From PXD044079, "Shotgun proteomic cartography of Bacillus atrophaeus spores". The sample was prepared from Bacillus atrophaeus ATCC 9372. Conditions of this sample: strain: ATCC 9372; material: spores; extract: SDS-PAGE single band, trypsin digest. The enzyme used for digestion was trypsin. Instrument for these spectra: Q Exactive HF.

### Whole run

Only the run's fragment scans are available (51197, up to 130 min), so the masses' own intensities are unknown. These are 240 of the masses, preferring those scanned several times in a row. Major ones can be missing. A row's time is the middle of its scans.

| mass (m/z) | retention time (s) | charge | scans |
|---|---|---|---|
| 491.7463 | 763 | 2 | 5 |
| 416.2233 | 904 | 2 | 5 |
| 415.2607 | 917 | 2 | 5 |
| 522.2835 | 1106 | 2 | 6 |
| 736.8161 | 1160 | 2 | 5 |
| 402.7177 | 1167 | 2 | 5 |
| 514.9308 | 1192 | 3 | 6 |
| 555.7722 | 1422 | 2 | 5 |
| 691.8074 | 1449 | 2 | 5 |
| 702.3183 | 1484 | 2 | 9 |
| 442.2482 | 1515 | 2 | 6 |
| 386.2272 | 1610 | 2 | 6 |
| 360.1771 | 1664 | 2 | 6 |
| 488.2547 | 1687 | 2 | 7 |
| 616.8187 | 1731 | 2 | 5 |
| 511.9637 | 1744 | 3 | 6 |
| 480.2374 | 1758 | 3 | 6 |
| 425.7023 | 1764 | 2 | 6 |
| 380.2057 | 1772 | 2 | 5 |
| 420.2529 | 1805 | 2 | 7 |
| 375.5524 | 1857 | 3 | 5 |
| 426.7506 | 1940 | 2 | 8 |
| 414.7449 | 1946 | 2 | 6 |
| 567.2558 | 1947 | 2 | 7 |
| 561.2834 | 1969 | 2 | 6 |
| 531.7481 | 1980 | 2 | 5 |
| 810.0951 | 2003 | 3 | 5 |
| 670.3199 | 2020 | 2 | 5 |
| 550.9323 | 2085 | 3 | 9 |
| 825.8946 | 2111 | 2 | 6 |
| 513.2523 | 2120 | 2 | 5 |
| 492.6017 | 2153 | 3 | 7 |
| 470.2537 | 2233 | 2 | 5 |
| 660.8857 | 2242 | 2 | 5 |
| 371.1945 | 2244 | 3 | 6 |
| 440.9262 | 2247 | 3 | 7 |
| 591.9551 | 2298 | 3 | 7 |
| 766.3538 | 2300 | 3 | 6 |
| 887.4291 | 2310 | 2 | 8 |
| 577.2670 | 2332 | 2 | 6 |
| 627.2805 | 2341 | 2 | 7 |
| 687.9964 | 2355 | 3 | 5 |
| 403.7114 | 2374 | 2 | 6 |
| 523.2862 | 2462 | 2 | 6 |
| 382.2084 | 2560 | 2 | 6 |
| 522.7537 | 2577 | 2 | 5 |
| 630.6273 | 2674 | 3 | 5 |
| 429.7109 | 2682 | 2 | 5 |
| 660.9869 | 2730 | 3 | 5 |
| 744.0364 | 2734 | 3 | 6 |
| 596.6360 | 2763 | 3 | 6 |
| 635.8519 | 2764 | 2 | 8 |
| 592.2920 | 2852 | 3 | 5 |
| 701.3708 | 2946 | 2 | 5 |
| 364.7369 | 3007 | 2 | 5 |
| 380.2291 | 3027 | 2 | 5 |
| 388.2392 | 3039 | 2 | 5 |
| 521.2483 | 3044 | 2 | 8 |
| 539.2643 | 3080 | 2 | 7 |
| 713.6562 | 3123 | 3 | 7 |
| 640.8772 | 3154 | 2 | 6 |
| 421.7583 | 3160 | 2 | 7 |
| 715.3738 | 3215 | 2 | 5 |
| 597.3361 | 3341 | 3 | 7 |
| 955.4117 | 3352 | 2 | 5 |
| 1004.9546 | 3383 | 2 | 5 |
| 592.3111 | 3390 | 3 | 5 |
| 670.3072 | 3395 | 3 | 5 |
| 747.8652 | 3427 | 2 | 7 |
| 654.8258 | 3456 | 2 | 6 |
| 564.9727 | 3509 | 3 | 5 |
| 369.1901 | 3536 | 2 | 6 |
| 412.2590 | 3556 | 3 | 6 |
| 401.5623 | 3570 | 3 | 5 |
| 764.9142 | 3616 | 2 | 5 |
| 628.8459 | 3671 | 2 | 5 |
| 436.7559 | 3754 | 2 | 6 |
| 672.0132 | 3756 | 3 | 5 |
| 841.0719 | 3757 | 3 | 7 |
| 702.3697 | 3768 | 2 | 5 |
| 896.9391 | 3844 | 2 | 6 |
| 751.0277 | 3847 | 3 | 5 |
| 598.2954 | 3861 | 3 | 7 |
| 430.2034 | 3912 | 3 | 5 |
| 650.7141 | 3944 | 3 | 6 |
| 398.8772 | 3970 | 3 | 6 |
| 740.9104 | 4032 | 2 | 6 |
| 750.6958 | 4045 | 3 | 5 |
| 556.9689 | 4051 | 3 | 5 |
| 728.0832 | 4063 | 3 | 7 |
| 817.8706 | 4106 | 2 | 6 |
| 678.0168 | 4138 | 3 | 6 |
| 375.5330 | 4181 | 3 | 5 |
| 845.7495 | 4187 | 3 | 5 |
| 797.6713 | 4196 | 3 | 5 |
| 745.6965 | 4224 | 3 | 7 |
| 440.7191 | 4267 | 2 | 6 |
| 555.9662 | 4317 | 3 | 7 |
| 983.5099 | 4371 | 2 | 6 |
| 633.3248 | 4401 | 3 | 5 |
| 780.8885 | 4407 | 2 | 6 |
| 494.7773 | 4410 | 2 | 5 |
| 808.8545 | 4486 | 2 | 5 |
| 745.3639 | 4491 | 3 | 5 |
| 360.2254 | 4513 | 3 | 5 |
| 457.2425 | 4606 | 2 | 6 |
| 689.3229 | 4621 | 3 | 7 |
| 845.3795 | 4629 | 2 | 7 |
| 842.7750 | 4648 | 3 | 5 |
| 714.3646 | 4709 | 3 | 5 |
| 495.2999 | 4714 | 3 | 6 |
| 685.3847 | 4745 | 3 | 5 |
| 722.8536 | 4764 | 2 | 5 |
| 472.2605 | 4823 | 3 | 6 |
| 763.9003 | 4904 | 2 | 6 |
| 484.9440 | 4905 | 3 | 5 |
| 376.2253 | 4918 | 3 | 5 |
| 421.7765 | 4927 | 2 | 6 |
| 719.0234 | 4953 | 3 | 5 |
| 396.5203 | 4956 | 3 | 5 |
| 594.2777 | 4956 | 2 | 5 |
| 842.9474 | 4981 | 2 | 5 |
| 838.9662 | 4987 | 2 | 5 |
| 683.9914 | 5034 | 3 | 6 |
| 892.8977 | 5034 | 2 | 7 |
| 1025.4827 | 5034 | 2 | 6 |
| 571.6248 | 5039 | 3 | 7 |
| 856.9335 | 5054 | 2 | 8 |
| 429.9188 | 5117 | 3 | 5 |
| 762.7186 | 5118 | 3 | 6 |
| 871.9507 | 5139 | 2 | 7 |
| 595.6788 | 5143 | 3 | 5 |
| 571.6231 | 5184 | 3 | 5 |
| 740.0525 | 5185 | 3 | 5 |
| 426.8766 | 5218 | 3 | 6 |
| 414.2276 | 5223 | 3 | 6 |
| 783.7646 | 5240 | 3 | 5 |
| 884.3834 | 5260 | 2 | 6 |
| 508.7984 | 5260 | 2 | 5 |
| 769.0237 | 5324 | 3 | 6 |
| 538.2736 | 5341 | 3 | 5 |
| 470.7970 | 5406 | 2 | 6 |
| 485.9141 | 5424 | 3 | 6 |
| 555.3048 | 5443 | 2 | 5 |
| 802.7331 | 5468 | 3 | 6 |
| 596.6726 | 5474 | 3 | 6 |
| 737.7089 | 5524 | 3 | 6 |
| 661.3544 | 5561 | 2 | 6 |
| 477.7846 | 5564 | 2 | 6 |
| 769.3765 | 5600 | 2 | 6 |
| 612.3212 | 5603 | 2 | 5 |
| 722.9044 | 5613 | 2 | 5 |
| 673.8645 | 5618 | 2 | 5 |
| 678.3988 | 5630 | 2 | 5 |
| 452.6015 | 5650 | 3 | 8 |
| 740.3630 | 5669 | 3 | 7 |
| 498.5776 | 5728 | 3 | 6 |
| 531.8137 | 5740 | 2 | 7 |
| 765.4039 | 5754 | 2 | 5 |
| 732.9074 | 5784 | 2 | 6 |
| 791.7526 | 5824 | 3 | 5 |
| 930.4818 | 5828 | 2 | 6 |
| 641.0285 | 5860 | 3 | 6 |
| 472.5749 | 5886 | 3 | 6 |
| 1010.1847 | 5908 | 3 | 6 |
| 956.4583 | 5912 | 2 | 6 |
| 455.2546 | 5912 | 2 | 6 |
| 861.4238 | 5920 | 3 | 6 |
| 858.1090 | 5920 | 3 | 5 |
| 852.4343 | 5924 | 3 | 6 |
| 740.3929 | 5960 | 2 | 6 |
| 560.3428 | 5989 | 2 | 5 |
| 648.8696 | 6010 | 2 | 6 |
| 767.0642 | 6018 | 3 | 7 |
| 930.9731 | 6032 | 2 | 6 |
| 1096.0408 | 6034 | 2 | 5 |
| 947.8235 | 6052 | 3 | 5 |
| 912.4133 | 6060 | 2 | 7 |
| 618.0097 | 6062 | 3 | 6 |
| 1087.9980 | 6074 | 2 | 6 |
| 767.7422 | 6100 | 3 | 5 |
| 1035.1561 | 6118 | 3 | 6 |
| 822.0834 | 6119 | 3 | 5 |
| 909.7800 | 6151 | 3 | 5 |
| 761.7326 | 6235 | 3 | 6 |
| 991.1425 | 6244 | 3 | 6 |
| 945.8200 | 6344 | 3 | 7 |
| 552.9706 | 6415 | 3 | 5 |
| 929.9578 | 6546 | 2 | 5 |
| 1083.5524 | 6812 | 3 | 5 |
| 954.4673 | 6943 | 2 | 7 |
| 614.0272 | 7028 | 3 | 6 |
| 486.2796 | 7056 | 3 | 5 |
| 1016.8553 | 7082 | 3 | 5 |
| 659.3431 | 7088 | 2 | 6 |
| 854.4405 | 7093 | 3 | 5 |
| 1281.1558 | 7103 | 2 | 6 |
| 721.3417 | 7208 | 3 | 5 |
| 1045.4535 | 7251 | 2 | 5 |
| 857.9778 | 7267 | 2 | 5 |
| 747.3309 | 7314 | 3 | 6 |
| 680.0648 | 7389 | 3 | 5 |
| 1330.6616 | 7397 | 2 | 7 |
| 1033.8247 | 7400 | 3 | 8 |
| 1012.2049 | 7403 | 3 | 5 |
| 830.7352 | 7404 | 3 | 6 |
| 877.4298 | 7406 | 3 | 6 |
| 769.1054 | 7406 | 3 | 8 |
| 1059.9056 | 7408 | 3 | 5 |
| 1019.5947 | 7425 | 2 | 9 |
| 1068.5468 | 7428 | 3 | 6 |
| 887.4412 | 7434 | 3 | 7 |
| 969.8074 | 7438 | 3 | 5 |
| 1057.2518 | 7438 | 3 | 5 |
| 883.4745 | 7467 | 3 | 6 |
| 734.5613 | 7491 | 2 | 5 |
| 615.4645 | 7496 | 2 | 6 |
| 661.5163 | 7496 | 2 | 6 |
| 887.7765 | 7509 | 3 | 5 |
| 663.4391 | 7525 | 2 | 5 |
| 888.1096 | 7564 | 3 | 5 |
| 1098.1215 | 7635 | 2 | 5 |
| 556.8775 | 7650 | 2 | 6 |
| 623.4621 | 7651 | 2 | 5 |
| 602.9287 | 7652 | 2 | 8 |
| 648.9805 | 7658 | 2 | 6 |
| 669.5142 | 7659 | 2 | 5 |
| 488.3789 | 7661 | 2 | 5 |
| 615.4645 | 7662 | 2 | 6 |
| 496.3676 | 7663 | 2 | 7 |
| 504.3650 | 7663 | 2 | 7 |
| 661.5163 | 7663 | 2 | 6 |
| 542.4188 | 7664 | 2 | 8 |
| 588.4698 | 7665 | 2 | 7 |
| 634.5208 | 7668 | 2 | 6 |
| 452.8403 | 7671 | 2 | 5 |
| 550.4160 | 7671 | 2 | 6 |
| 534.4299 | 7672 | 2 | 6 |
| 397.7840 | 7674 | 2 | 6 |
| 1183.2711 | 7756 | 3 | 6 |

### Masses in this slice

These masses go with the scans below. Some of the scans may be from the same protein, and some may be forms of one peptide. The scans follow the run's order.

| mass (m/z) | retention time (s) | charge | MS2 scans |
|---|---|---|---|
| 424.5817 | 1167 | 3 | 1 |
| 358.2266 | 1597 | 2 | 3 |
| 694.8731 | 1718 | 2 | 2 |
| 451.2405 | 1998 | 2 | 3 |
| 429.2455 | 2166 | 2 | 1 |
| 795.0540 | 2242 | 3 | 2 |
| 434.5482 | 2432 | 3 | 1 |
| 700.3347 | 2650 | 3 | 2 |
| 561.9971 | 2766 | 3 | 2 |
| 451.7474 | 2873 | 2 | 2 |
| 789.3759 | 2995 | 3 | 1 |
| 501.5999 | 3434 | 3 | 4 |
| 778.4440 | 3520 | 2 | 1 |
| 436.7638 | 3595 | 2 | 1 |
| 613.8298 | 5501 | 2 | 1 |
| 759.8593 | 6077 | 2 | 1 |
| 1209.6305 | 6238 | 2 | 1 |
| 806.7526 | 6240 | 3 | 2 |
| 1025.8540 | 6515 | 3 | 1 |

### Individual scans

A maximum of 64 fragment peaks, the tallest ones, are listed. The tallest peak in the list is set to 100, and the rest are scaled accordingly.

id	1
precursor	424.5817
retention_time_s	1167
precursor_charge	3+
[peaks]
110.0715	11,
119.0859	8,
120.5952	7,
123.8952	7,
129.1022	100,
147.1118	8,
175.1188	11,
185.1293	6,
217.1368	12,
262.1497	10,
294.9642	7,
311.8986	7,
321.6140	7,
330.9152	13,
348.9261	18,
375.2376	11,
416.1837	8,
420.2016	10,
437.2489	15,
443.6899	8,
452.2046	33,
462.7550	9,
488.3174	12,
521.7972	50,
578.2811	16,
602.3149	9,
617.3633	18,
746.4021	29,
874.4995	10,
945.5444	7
Suggested sequence: KTPAKEEIISR
How sure: 99%
Assignments: 175.1188 is y1 | 262.1497 is y2 | 375.2376 is y3 | 488.3174 is y4 | 521.7972 is y9++ | 617.3633 is y5 | 746.4021 is y6 | 874.4995 is y7 | 945.5444 is y8

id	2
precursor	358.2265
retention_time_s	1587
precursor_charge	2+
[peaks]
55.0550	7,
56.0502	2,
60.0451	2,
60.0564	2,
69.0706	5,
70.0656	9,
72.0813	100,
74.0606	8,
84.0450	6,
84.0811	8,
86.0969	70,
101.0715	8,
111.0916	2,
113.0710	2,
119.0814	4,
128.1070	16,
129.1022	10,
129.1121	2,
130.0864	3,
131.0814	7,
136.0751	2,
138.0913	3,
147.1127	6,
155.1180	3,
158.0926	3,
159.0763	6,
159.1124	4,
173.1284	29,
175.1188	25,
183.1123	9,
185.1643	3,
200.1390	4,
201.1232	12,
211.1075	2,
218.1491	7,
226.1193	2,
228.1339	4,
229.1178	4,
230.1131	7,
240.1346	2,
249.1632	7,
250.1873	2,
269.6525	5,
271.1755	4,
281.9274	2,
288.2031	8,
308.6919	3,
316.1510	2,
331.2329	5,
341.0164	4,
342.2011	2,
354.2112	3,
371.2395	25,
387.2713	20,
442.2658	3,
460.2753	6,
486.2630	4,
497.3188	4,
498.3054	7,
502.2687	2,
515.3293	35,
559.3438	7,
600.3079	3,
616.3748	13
Suggested sequence: none found

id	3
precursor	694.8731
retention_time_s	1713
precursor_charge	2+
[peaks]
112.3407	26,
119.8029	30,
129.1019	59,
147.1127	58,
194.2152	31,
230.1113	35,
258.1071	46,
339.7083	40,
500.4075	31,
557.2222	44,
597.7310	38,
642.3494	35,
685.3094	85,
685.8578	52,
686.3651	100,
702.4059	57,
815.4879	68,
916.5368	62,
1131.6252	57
Suggested sequence: QESQTLIENAKK
How sure: 90%
Assignments: 129.1019 is y1-H2O | 147.1127 is y1 | 230.1113 is a2 | 258.1071 is b2 | 557.2222 is b5-NH3 | 685.8578 is parent-H2O++ | 702.4059 is y6 | 815.4879 is y7 | 916.5368 is y8 | 1131.6252 is y10

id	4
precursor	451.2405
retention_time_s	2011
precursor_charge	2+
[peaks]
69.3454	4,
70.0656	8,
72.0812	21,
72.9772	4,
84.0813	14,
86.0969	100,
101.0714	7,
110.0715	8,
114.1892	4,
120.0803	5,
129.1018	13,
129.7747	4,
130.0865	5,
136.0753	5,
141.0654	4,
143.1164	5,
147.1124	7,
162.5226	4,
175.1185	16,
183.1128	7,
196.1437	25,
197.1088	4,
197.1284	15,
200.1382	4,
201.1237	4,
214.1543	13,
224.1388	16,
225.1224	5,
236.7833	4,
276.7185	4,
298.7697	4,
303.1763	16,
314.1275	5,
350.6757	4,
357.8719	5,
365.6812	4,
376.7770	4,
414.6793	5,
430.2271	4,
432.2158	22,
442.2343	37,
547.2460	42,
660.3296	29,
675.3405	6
Suggested sequence: QLIDEQR
How sure: 99%
Assignments: 86.0969 is L/I immonium | 101.0714 is a1 | 175.1185 is y1 | 214.1543 is a2 | 224.1388 is b2-H2O | 225.1224 is b2-NH3 | 303.1763 is y2 | 432.2158 is y3 | 442.2343 is parent-H2O++ | 547.2460 is y4 | 660.3296 is y5

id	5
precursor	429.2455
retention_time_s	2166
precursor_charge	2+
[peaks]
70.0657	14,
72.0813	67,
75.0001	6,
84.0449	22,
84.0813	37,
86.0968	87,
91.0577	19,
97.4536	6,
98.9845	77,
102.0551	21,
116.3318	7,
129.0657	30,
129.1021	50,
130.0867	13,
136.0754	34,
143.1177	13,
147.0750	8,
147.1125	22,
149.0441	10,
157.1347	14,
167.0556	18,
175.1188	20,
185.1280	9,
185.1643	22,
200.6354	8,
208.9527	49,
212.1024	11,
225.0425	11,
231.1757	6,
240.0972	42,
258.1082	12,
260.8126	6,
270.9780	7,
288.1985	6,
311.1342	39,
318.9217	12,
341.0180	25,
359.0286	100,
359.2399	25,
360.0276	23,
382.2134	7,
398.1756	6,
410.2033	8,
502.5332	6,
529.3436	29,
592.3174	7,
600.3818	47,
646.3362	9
Suggested sequence: EQAVAALR
How sure: 99%
Assignments: 72.0813 is V immonium | 84.0449 is E-H2O immonium | 86.0968 is L/I immonium | 102.0551 is a1 | 175.1188 is y1 | 240.0972 is b2-H2O | 258.1082 is b2 | 311.1342 is b3-H2O | 359.2399 is y3 | 410.2033 is b4-H2O | 529.3436 is y5 | 600.3818 is y6

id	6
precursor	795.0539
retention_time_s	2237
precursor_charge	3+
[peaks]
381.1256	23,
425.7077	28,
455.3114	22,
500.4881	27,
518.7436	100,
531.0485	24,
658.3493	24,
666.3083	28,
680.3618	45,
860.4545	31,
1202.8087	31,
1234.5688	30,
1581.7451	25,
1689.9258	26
Suggested sequence: QREDHIAGEITSAEQKNEEAK
How sure: 60%
Could also be: other 40%
Assignments: 425.7077 is b7++ | 518.7436 is b9++ | 666.3083 is b5 | 1234.5688 is y11

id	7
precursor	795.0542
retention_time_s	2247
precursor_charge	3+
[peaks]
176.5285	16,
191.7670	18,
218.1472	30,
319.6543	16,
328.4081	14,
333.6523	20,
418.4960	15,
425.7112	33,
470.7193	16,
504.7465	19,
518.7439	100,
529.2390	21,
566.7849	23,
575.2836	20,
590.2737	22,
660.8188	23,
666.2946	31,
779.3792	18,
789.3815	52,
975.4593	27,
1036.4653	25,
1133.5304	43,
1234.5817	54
Suggested sequence: QREDHIAGEITSAEQKNEEAK
How sure: 95%
Assignments: 218.1472 is y2 | 333.6523 is b5++ | 425.7112 is b7++ | 518.7439 is b9++ | 529.2390 is b4 | 575.2836 is b10++ | 590.2737 is y5 | 660.8188 is b12-NH3++ | 666.2946 is b5 | 779.3792 is b6 | 789.3815 is parent-NH3+++ | 975.4593 is y8 | 1036.4653 is b9 | 1133.5304 is y10 | 1234.5817 is y11

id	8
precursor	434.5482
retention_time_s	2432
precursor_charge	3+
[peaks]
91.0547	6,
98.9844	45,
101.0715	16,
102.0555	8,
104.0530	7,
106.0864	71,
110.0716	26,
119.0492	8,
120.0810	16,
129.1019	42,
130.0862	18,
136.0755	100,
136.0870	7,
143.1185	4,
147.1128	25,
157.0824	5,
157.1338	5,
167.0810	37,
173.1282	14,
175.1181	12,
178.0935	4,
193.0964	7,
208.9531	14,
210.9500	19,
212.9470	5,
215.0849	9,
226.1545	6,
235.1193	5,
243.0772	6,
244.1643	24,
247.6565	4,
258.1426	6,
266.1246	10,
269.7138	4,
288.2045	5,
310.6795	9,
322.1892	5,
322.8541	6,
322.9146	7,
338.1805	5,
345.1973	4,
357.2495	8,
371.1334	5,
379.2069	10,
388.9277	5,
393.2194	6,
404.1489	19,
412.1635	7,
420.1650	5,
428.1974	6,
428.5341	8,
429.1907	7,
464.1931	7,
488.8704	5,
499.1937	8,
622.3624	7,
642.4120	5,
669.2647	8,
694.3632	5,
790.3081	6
Suggested sequence: QMQEYGAHIPK
How sure: 99%
Assignments: 101.0715 is a1 | 102.0555 is E immonium | 104.0530 is M immonium | 110.0716 is H immonium | 129.1019 is y1-H2O | 130.0862 is y1-NH3 | 136.0755 is Y immonium | 147.1128 is y1 | 226.1545 is y2-H2O | 243.0772 is b2-NH3 | 244.1643 is y2 | 247.6565 is y4++ | 266.1246 is GAH internal | 322.1892 is AHI internal | 357.2495 is y3 | 371.1334 is b3-NH3 | 379.2069 is GAHI internal | 393.2194 is y7++ | 464.1931 is b8-H2O++ | 499.1937 is b4-H2O | 622.3624 is y6 | 790.3081 is b7-H2O

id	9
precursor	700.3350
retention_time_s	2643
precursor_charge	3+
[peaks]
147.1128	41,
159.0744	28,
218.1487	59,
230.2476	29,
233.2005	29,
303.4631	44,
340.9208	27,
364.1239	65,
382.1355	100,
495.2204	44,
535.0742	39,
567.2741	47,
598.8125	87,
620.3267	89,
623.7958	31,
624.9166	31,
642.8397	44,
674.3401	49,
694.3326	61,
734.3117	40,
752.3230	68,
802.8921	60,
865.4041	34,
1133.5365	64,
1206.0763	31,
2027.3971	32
Compared with scan 7, the neutral mass is about 284.16 Da lighter. The peaks in common include scan 7's y2 and y10. Shifted by that mass: that scan's b5 to 382.1355 (b3 here), b6 to 495.2204 (b4 here), b9 to 752.3230 (b7 here).
Suggested sequence: EDHIAGEITSAEQKNEEAK
How sure: 90%
Assignments: 147.1128 is y1 | 159.0744 is SA internal | 218.1487 is y2 | 364.1239 is b3-H2O | 382.1355 is b3 | 495.2204 is b4 | 567.2741 is y10++ | 674.3401 is y12++ | 694.3326 is parent-H2O+++ | 734.3117 is b7-H2O | 752.3230 is b7 | 802.8921 is y15++ | 865.4041 is b8 | 1133.5365 is y10

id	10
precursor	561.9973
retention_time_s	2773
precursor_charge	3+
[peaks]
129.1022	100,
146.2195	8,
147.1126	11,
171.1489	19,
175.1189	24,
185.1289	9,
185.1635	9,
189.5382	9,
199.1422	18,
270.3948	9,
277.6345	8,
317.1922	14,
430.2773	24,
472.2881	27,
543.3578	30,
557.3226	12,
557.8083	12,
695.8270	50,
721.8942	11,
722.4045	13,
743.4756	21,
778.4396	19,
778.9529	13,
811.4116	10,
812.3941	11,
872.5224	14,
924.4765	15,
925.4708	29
Suggested sequence: KLGEQQKESIILAAR
How sure: 99%
Assignments: 175.1189 is y1 | 317.1922 is y3 | 430.2773 is y4 | 543.3578 is y5 | 721.8942 is y13++ | 743.4756 is y7 | 778.4396 is y14++ | 872.5224 is y8 | 924.4765 is b8-NH3

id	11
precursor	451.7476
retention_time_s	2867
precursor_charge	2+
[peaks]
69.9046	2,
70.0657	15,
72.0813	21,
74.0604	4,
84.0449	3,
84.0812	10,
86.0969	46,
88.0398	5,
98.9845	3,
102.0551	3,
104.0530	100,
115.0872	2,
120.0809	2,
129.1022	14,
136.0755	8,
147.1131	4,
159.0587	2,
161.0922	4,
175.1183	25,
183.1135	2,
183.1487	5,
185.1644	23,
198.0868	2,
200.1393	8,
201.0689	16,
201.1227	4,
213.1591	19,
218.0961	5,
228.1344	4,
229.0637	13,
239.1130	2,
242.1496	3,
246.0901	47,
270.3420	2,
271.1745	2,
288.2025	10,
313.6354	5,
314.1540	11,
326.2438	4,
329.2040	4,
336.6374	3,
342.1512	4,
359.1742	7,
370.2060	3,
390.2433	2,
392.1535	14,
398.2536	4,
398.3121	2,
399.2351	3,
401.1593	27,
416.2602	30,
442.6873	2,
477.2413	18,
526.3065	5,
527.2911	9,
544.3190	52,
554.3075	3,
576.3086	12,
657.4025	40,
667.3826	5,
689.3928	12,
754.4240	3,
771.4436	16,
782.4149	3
Suggested sequence: MNIQQIR
How sure: 99%
Assignments: 84.0449 is Q-NH3 immonium | 86.0969 is L/I immonium | 104.0530 is M immonium | 175.1183 is y1 | 200.1393 is NI-CO internal | 218.0961 is a2 | 228.1344 is NI internal | 229.0637 is b2-NH3 | 242.1496 is IQ internal | 246.0901 is b2 | 271.1745 is y2-NH3 | 288.2025 is y2 | 329.2040 is y5++ | 342.1512 is b3-NH3 | 359.1742 is b3 | 370.2060 is IQQ internal | 399.2351 is y3-NH3 | 416.2602 is y3 | 526.3065 is y4-H2O | 527.2911 is y4-NH3 | 544.3190 is y4 | 657.4025 is y5 | 754.4240 is y6-NH3 | 771.4436 is y6
Another precursor seems to contribute: VILVGGSTR (2+, m/z 451.28): 213.1591 is b2 | 326.2438 is b3 | 477.2413 is y5 | 576.3086 is y6 | 689.3928 is y7

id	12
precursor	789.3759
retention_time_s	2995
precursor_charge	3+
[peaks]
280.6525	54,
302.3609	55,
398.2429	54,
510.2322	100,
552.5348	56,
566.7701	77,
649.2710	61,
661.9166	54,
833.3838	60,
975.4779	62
Compared with scan 7, this peptide measures about 17.03 Da lighter. Recurring here: scan 7's y8. Moved by the same mass, divided by the ion's charge: scan 7's b5 to 649.2710, b9++ to 510.2322, b10++ to 566.7701.
Suggested sequence: [Gln->pyro-Glu]-QREDHIAGEITSAEQKNEEAK
How sure: 90%
Assignments: 510.2322 is b9++ | 566.7701 is b10++ | 649.2710 is b5 | 975.4779 is y8

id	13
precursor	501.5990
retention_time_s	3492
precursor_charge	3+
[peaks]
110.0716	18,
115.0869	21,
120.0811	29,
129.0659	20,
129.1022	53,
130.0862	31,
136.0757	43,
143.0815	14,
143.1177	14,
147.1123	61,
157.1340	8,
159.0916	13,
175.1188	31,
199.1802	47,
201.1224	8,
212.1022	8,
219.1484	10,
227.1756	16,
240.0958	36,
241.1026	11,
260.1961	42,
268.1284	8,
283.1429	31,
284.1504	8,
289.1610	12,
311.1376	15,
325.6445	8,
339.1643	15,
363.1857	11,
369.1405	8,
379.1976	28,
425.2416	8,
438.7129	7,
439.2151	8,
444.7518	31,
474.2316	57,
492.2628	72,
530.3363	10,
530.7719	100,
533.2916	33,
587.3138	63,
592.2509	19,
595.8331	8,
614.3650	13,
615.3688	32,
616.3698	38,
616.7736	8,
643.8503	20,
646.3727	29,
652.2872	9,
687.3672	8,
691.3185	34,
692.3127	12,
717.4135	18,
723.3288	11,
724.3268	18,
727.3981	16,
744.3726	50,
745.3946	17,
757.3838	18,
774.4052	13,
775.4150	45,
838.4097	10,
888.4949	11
Suggested sequence: ESIILAAREESER
How sure: 99%
Assignments: 175.1188 is y1 | 425.2416 is b4-H2O | 438.7129 is y7++ | 439.2151 is y7++ isotope | 474.2316 is y8++ | 530.7719 is y9++ | 587.3138 is y10++ | 643.8503 is y11++ | 687.3672 is y12++

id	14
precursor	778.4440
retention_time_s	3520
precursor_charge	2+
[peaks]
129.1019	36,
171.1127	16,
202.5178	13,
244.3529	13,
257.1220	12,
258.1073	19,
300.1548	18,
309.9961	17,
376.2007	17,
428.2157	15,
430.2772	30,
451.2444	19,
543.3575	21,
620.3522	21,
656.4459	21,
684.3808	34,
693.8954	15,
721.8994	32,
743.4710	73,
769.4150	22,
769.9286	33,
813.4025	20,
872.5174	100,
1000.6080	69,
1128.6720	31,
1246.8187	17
Compared with scan 10, this peptide measures about 128.10 Da lighter. Recurring here: scan 10's y4, y5, y7, y8 and y13++.
Suggested sequence: LGEQQKESIILAAR
How sure: 99%
Assignments: 171.1127 is b2 | 257.1220 is QQ internal | 258.1073 is EQ internal | 300.1548 is b3 | 428.2157 is b4 | 430.2772 is y4 | 543.3575 is y5 | 620.3522 is b11++ | 656.4459 is y6 | 684.3808 is b6 | 721.8994 is y13++ | 743.4710 is y7 | 769.9286 is parent-NH3++ | 813.4025 is b7 | 872.5174 is y8 | 1000.6080 is y9 | 1128.6720 is y10

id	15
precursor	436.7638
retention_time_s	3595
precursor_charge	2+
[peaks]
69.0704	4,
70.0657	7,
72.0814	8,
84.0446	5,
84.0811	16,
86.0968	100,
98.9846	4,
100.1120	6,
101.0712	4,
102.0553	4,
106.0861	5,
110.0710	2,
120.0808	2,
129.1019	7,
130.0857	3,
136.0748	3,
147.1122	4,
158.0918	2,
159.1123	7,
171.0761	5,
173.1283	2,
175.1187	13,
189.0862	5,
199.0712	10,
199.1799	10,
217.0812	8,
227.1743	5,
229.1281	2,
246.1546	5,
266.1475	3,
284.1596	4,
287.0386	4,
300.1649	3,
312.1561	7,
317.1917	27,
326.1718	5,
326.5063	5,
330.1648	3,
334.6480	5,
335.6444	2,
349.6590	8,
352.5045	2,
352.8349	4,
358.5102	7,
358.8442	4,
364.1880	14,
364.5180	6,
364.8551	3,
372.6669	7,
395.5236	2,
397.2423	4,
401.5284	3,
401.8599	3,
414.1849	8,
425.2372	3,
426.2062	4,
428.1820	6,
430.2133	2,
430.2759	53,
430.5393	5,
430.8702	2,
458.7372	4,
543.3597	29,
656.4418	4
Compared with scan 14, the neutral mass is about 683.36 Da lighter. The peaks in common include that scan's y4, y5 and y6.
Suggested sequence: ESIILAAR
How sure: 99%
Assignments: 84.0446 is E-H2O immonium | 86.0968 is L/I immonium | 102.0553 is a1 | 158.0918 is y1-NH3 | 175.1187 is y1 | 189.0862 is a2 | 199.0712 is b2-H2O | 199.1799 is II-CO internal | 217.0812 is b2 | 227.1743 is II internal | 229.1281 is y2-NH3 | 246.1546 is y2 | 300.1649 is y3-NH3 | 312.1561 is b3-H2O | 317.1917 is y3 | 330.1648 is b3 | 425.2372 is b4-H2O | 430.2759 is y4 | 543.3597 is y5 | 656.4418 is y6

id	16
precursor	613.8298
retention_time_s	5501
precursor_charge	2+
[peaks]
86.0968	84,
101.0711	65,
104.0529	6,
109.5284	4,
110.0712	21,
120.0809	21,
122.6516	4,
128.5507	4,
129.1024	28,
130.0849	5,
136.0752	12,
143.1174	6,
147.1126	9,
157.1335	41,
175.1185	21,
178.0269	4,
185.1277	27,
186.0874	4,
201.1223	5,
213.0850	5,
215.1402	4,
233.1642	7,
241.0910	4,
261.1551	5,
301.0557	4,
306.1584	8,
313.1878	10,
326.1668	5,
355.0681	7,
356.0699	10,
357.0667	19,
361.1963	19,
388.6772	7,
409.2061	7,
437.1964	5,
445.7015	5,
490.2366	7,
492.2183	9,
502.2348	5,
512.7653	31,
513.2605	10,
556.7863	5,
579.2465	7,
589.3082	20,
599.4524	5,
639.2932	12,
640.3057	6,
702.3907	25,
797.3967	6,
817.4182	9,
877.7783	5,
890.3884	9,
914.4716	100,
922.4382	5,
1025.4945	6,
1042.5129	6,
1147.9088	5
Suggested sequence: ALQPDIVEWR
How sure: 99%
Assignments: 86.0968 is L/I immonium | 101.0711 is Q immonium | 157.1335 is a2 | 175.1185 is y1 | 185.1277 is b2 | 213.0850 is PD internal | 313.1878 is b3 | 361.1963 is y2 | 409.2061 is y6++ | 490.2366 is y3 | 512.7653 is y8-H2O++ | 513.2605 is y8-NH3++ | 589.3082 is y4 | 702.3907 is y5 | 817.4182 is y6 | 914.4716 is y7 | 1025.4945 is y8-NH3

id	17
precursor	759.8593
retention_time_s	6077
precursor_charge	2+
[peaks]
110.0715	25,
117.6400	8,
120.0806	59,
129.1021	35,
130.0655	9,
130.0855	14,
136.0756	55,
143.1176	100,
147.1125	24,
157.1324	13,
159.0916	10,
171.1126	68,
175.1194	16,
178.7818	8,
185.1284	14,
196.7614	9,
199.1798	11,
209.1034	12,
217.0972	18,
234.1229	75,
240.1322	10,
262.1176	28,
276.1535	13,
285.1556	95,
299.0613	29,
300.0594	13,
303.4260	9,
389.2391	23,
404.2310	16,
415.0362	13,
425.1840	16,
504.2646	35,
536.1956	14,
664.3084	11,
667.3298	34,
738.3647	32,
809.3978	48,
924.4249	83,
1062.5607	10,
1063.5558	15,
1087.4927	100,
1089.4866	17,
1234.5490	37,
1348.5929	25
Suggested sequence: AVNFYDAAYDLEK
How sure: 99%
Assignments: 120.0806 is F immonium | 129.1021 is y1-H2O | 130.0855 is y1-NH3 | 136.0756 is Y immonium | 143.1176 is a2 | 147.1125 is y1 | 171.1126 is b2 | 234.1229 is NF-CO internal | 262.1176 is NF internal | 276.1535 is y2 | 285.1556 is b3 | 389.2391 is y3 | 425.1840 is NFY internal | 504.2646 is y4 | 667.3298 is y5 | 738.3647 is y6 | 809.3978 is y7 | 924.4249 is y8 | 1087.4927 is y9 | 1234.5490 is y10 | 1348.5929 is y11

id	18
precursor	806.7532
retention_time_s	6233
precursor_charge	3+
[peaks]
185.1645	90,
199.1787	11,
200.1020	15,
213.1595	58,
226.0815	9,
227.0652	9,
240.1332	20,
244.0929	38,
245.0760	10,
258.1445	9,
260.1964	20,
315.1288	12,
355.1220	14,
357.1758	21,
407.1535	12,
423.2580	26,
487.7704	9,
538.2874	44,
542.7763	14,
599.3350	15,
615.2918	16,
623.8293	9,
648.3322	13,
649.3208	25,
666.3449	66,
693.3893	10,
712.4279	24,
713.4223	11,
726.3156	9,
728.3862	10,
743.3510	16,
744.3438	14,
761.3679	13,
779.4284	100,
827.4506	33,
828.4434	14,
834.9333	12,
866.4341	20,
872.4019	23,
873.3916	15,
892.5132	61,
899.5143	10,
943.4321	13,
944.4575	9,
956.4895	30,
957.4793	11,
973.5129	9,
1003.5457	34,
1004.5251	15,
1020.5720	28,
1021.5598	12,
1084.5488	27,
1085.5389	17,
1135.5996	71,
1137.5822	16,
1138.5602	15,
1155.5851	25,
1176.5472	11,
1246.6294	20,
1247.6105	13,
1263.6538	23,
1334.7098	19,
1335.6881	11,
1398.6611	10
Suggested sequence: VIEKELDEQAQDQLIQDYLK
How sure: 99%
Assignments: 185.1645 is a2 | 200.1020 is QA internal | 213.1595 is b2 | 227.0652 is DE-H2O internal | 240.1332 is EK-H2O internal | 244.0929 is QD internal | 245.0760 is DE internal | 258.1445 is EK internal | 260.1964 is y2 | 315.1288 is AQD internal | 357.1758 is DQL internal | 407.1535 is QDY internal | 423.2580 is y3 | 538.2874 is y4 | 542.7763 is b9++ | 599.3350 is b5 | 648.3322 is y5-H2O | 649.3208 is y5-NH3 | 666.3449 is y5 | 712.4279 is b6 | 779.4284 is y6 | 827.4506 is b7 | 892.5132 is y7 | 956.4895 is b8 | 1003.5457 is y8-NH3 | 1020.5720 is y8 | 1084.5488 is b9 | 1135.5996 is y9 | 1137.5822 is b10-H2O | 1138.5602 is b10-NH3 | 1155.5851 is b10 | 1246.6294 is y10-NH3 | 1263.6538 is y10 | 1398.6611 is b12

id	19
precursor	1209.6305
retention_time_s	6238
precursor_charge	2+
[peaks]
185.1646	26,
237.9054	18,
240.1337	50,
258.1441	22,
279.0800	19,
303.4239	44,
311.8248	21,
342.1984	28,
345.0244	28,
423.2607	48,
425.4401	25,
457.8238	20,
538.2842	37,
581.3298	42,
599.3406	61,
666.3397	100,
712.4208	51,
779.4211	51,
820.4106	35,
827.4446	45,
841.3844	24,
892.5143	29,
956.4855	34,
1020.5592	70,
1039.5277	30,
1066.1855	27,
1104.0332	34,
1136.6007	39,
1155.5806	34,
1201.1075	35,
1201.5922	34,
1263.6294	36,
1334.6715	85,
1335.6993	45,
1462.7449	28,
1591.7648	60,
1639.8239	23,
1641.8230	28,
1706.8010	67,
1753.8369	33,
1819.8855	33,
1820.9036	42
Same neutral mass as scan 18, in a different charge state and at about the same time. Shared peaks include that scan's b10, y3, y4, y5, y6, y7, y8 and y10.
Suggested sequence: VIEKELDEQAQDQLIQDYLK
How sure: 90%
Assignments: 185.1646 is a2 | 240.1337 is EK-H2O internal | 258.1441 is EK internal | 342.1984 is b3 | 423.2607 is y3 | 538.2842 is y4 | 581.3298 is b5-H2O | 599.3406 is b5 | 666.3397 is y5 | 712.4208 is b6 | 779.4211 is y6 | 820.4106 is b14++ | 827.4446 is b7 | 892.5143 is y7 | 956.4855 is b8 | 1020.5592 is y8 | 1155.5806 is b10 | 1201.1075 is parent-NH3++ | 1263.6294 is y10 | 1334.6715 is y11 | 1462.7449 is y12 | 1591.7648 is y13 | 1639.8239 is b14 | 1706.8010 is y14 | 1819.8855 is y15 | 1820.9036 is y15 isotope

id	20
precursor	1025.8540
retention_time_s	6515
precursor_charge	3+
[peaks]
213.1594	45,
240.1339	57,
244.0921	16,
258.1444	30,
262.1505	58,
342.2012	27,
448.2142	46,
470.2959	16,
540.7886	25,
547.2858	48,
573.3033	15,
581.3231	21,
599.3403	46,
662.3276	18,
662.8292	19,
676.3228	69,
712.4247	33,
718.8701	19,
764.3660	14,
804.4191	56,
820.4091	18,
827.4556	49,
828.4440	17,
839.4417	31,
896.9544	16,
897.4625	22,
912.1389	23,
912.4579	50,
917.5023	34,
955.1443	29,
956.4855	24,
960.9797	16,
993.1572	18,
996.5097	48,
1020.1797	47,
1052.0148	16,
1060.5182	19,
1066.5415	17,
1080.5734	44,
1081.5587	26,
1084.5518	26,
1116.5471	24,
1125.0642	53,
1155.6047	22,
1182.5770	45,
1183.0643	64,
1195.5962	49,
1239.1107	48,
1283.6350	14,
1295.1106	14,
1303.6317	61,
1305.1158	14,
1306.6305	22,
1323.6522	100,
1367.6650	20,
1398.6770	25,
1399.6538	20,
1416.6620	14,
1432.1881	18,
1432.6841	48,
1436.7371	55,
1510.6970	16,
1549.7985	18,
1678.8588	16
Compared with scan 19, this peptide measures about 657.29 Da heavier. Recurring here: scan 19's b3, b5, b6, b7, b8, b10 and b14++. Shifted by that mass: scan 19's y3 to 1080.5734 (y9 here), y4 to 1195.5962 (y10 here), y5 to 1323.6522 (y11 here), y6 to 1436.7371 (y12 here), y7 to 1549.7985 (y13 here).
Suggested sequence: VIEKELDEQAQDQLIQDYLKEVGESR
How sure: 99%
Assignments: 213.1594 is b2 | 240.1339 is EK-H2O internal | 244.0921 is QD internal | 258.1444 is EK internal | 262.1505 is y2 | 342.2012 is b3 | 448.2142 is y4 | 470.2959 is b4 | 540.7886 is y9++ | 547.2858 is y5 | 581.3231 is b5-H2O | 599.3403 is b5 | 662.3276 is y11++ | 662.8292 is y11++ isotope | 676.3228 is y6 | 712.4247 is b6 | 718.8701 is y12++ | 804.4191 is y7 | 820.4091 is b14++ | 827.4556 is b7 | 839.4417 is y14++ | 896.9544 is y15++ | 897.4625 is y15++ isotope | 917.5023 is y8 | 956.4855 is b8 | 960.9797 is y16++ | 996.5097 is y17++ | 1020.1797 is parent-NH3+++ | 1052.0148 is y18-NH3++ | 1060.5182 is y18++ | 1066.5415 is b9-H2O | 1080.5734 is y9 | 1084.5518 is b9 | 1116.5471 is y19-NH3++ | 1125.0642 is y19++ | 1155.6047 is b10 | 1182.5770 is y20++ | 1195.5962 is y10 | 1239.1107 is y21++ | 1283.6350 is b11 | 1295.1106 is y22-NH3++ | 1303.6317 is y22++ | 1306.6305 is y11-NH3 | 1323.6522 is y11 | 1367.6650 is y23++ | 1398.6770 is b12 | 1432.1881 is y24++ | 1432.6841 is y24++ isotope | 1436.7371 is y12 | 1549.7985 is y13

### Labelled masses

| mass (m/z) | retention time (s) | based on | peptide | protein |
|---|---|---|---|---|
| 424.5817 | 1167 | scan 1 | KTPAKEEIISR | aroD |
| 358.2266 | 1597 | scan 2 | not assigned | - |
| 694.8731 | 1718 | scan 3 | QESQTLIENAKK | atpF |
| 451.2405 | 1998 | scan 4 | QLIDEQR | atpF |
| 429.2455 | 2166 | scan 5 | EQAVAALR | atpF |
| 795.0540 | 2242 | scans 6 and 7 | QREDHIAGEITSAEQKNEEAK | atpF |
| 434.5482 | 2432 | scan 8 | QMQEYGAHIPK | aroD |
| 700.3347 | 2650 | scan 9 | EDHIAGEITSAEQKNEEAK | atpF |
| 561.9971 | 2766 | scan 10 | KLGEQQKESIILAAR | atpF |
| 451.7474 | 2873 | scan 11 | MNIQQIR | Beta-lactamase (A0ABM5LT42) |
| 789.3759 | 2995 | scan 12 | [Gln->pyro-Glu]-QREDHIAGEITSAEQKNEEAK | atpF |
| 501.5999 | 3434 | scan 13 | ESIILAAREESER | atpF |
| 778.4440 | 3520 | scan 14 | LGEQQKESIILAAR | atpF |
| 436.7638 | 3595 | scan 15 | ESIILAAR | atpF |
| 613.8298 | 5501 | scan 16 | ALQPDIVEWR | aroD |
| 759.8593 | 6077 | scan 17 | AVNFYDAAYDLEK | UPF0342 protein BATR1942_02520 (A0ABM5LU63) |
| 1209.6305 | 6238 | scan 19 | VIEKELDEQAQDQLIQDYLK | atpF |
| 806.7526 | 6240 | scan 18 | VIEKELDEQAQDQLIQDYLK | atpF |
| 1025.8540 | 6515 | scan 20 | VIEKELDEQAQDQLIQDYLKEVGESR | atpF |

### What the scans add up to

- Scans 1, 8 and 16: 3 peptides of 3-dehydroquinate dehydratase (aroD, A0ABM5LYJ9). These scans cover residues 39-48, 145-155 and 158-168 of its 251 residues.
- Scans 3, 4, 5, 7, 9, 10, 12, 13, 14, 15, 18, 19 and 20: 11 peptides of ATP synthase subunit b (atpF, A0ABN3ZDJ2). These scans cover residues 47-74, 82-112, 126-133 and 147-172 of its 172 residues. Scan 6 may belong here too.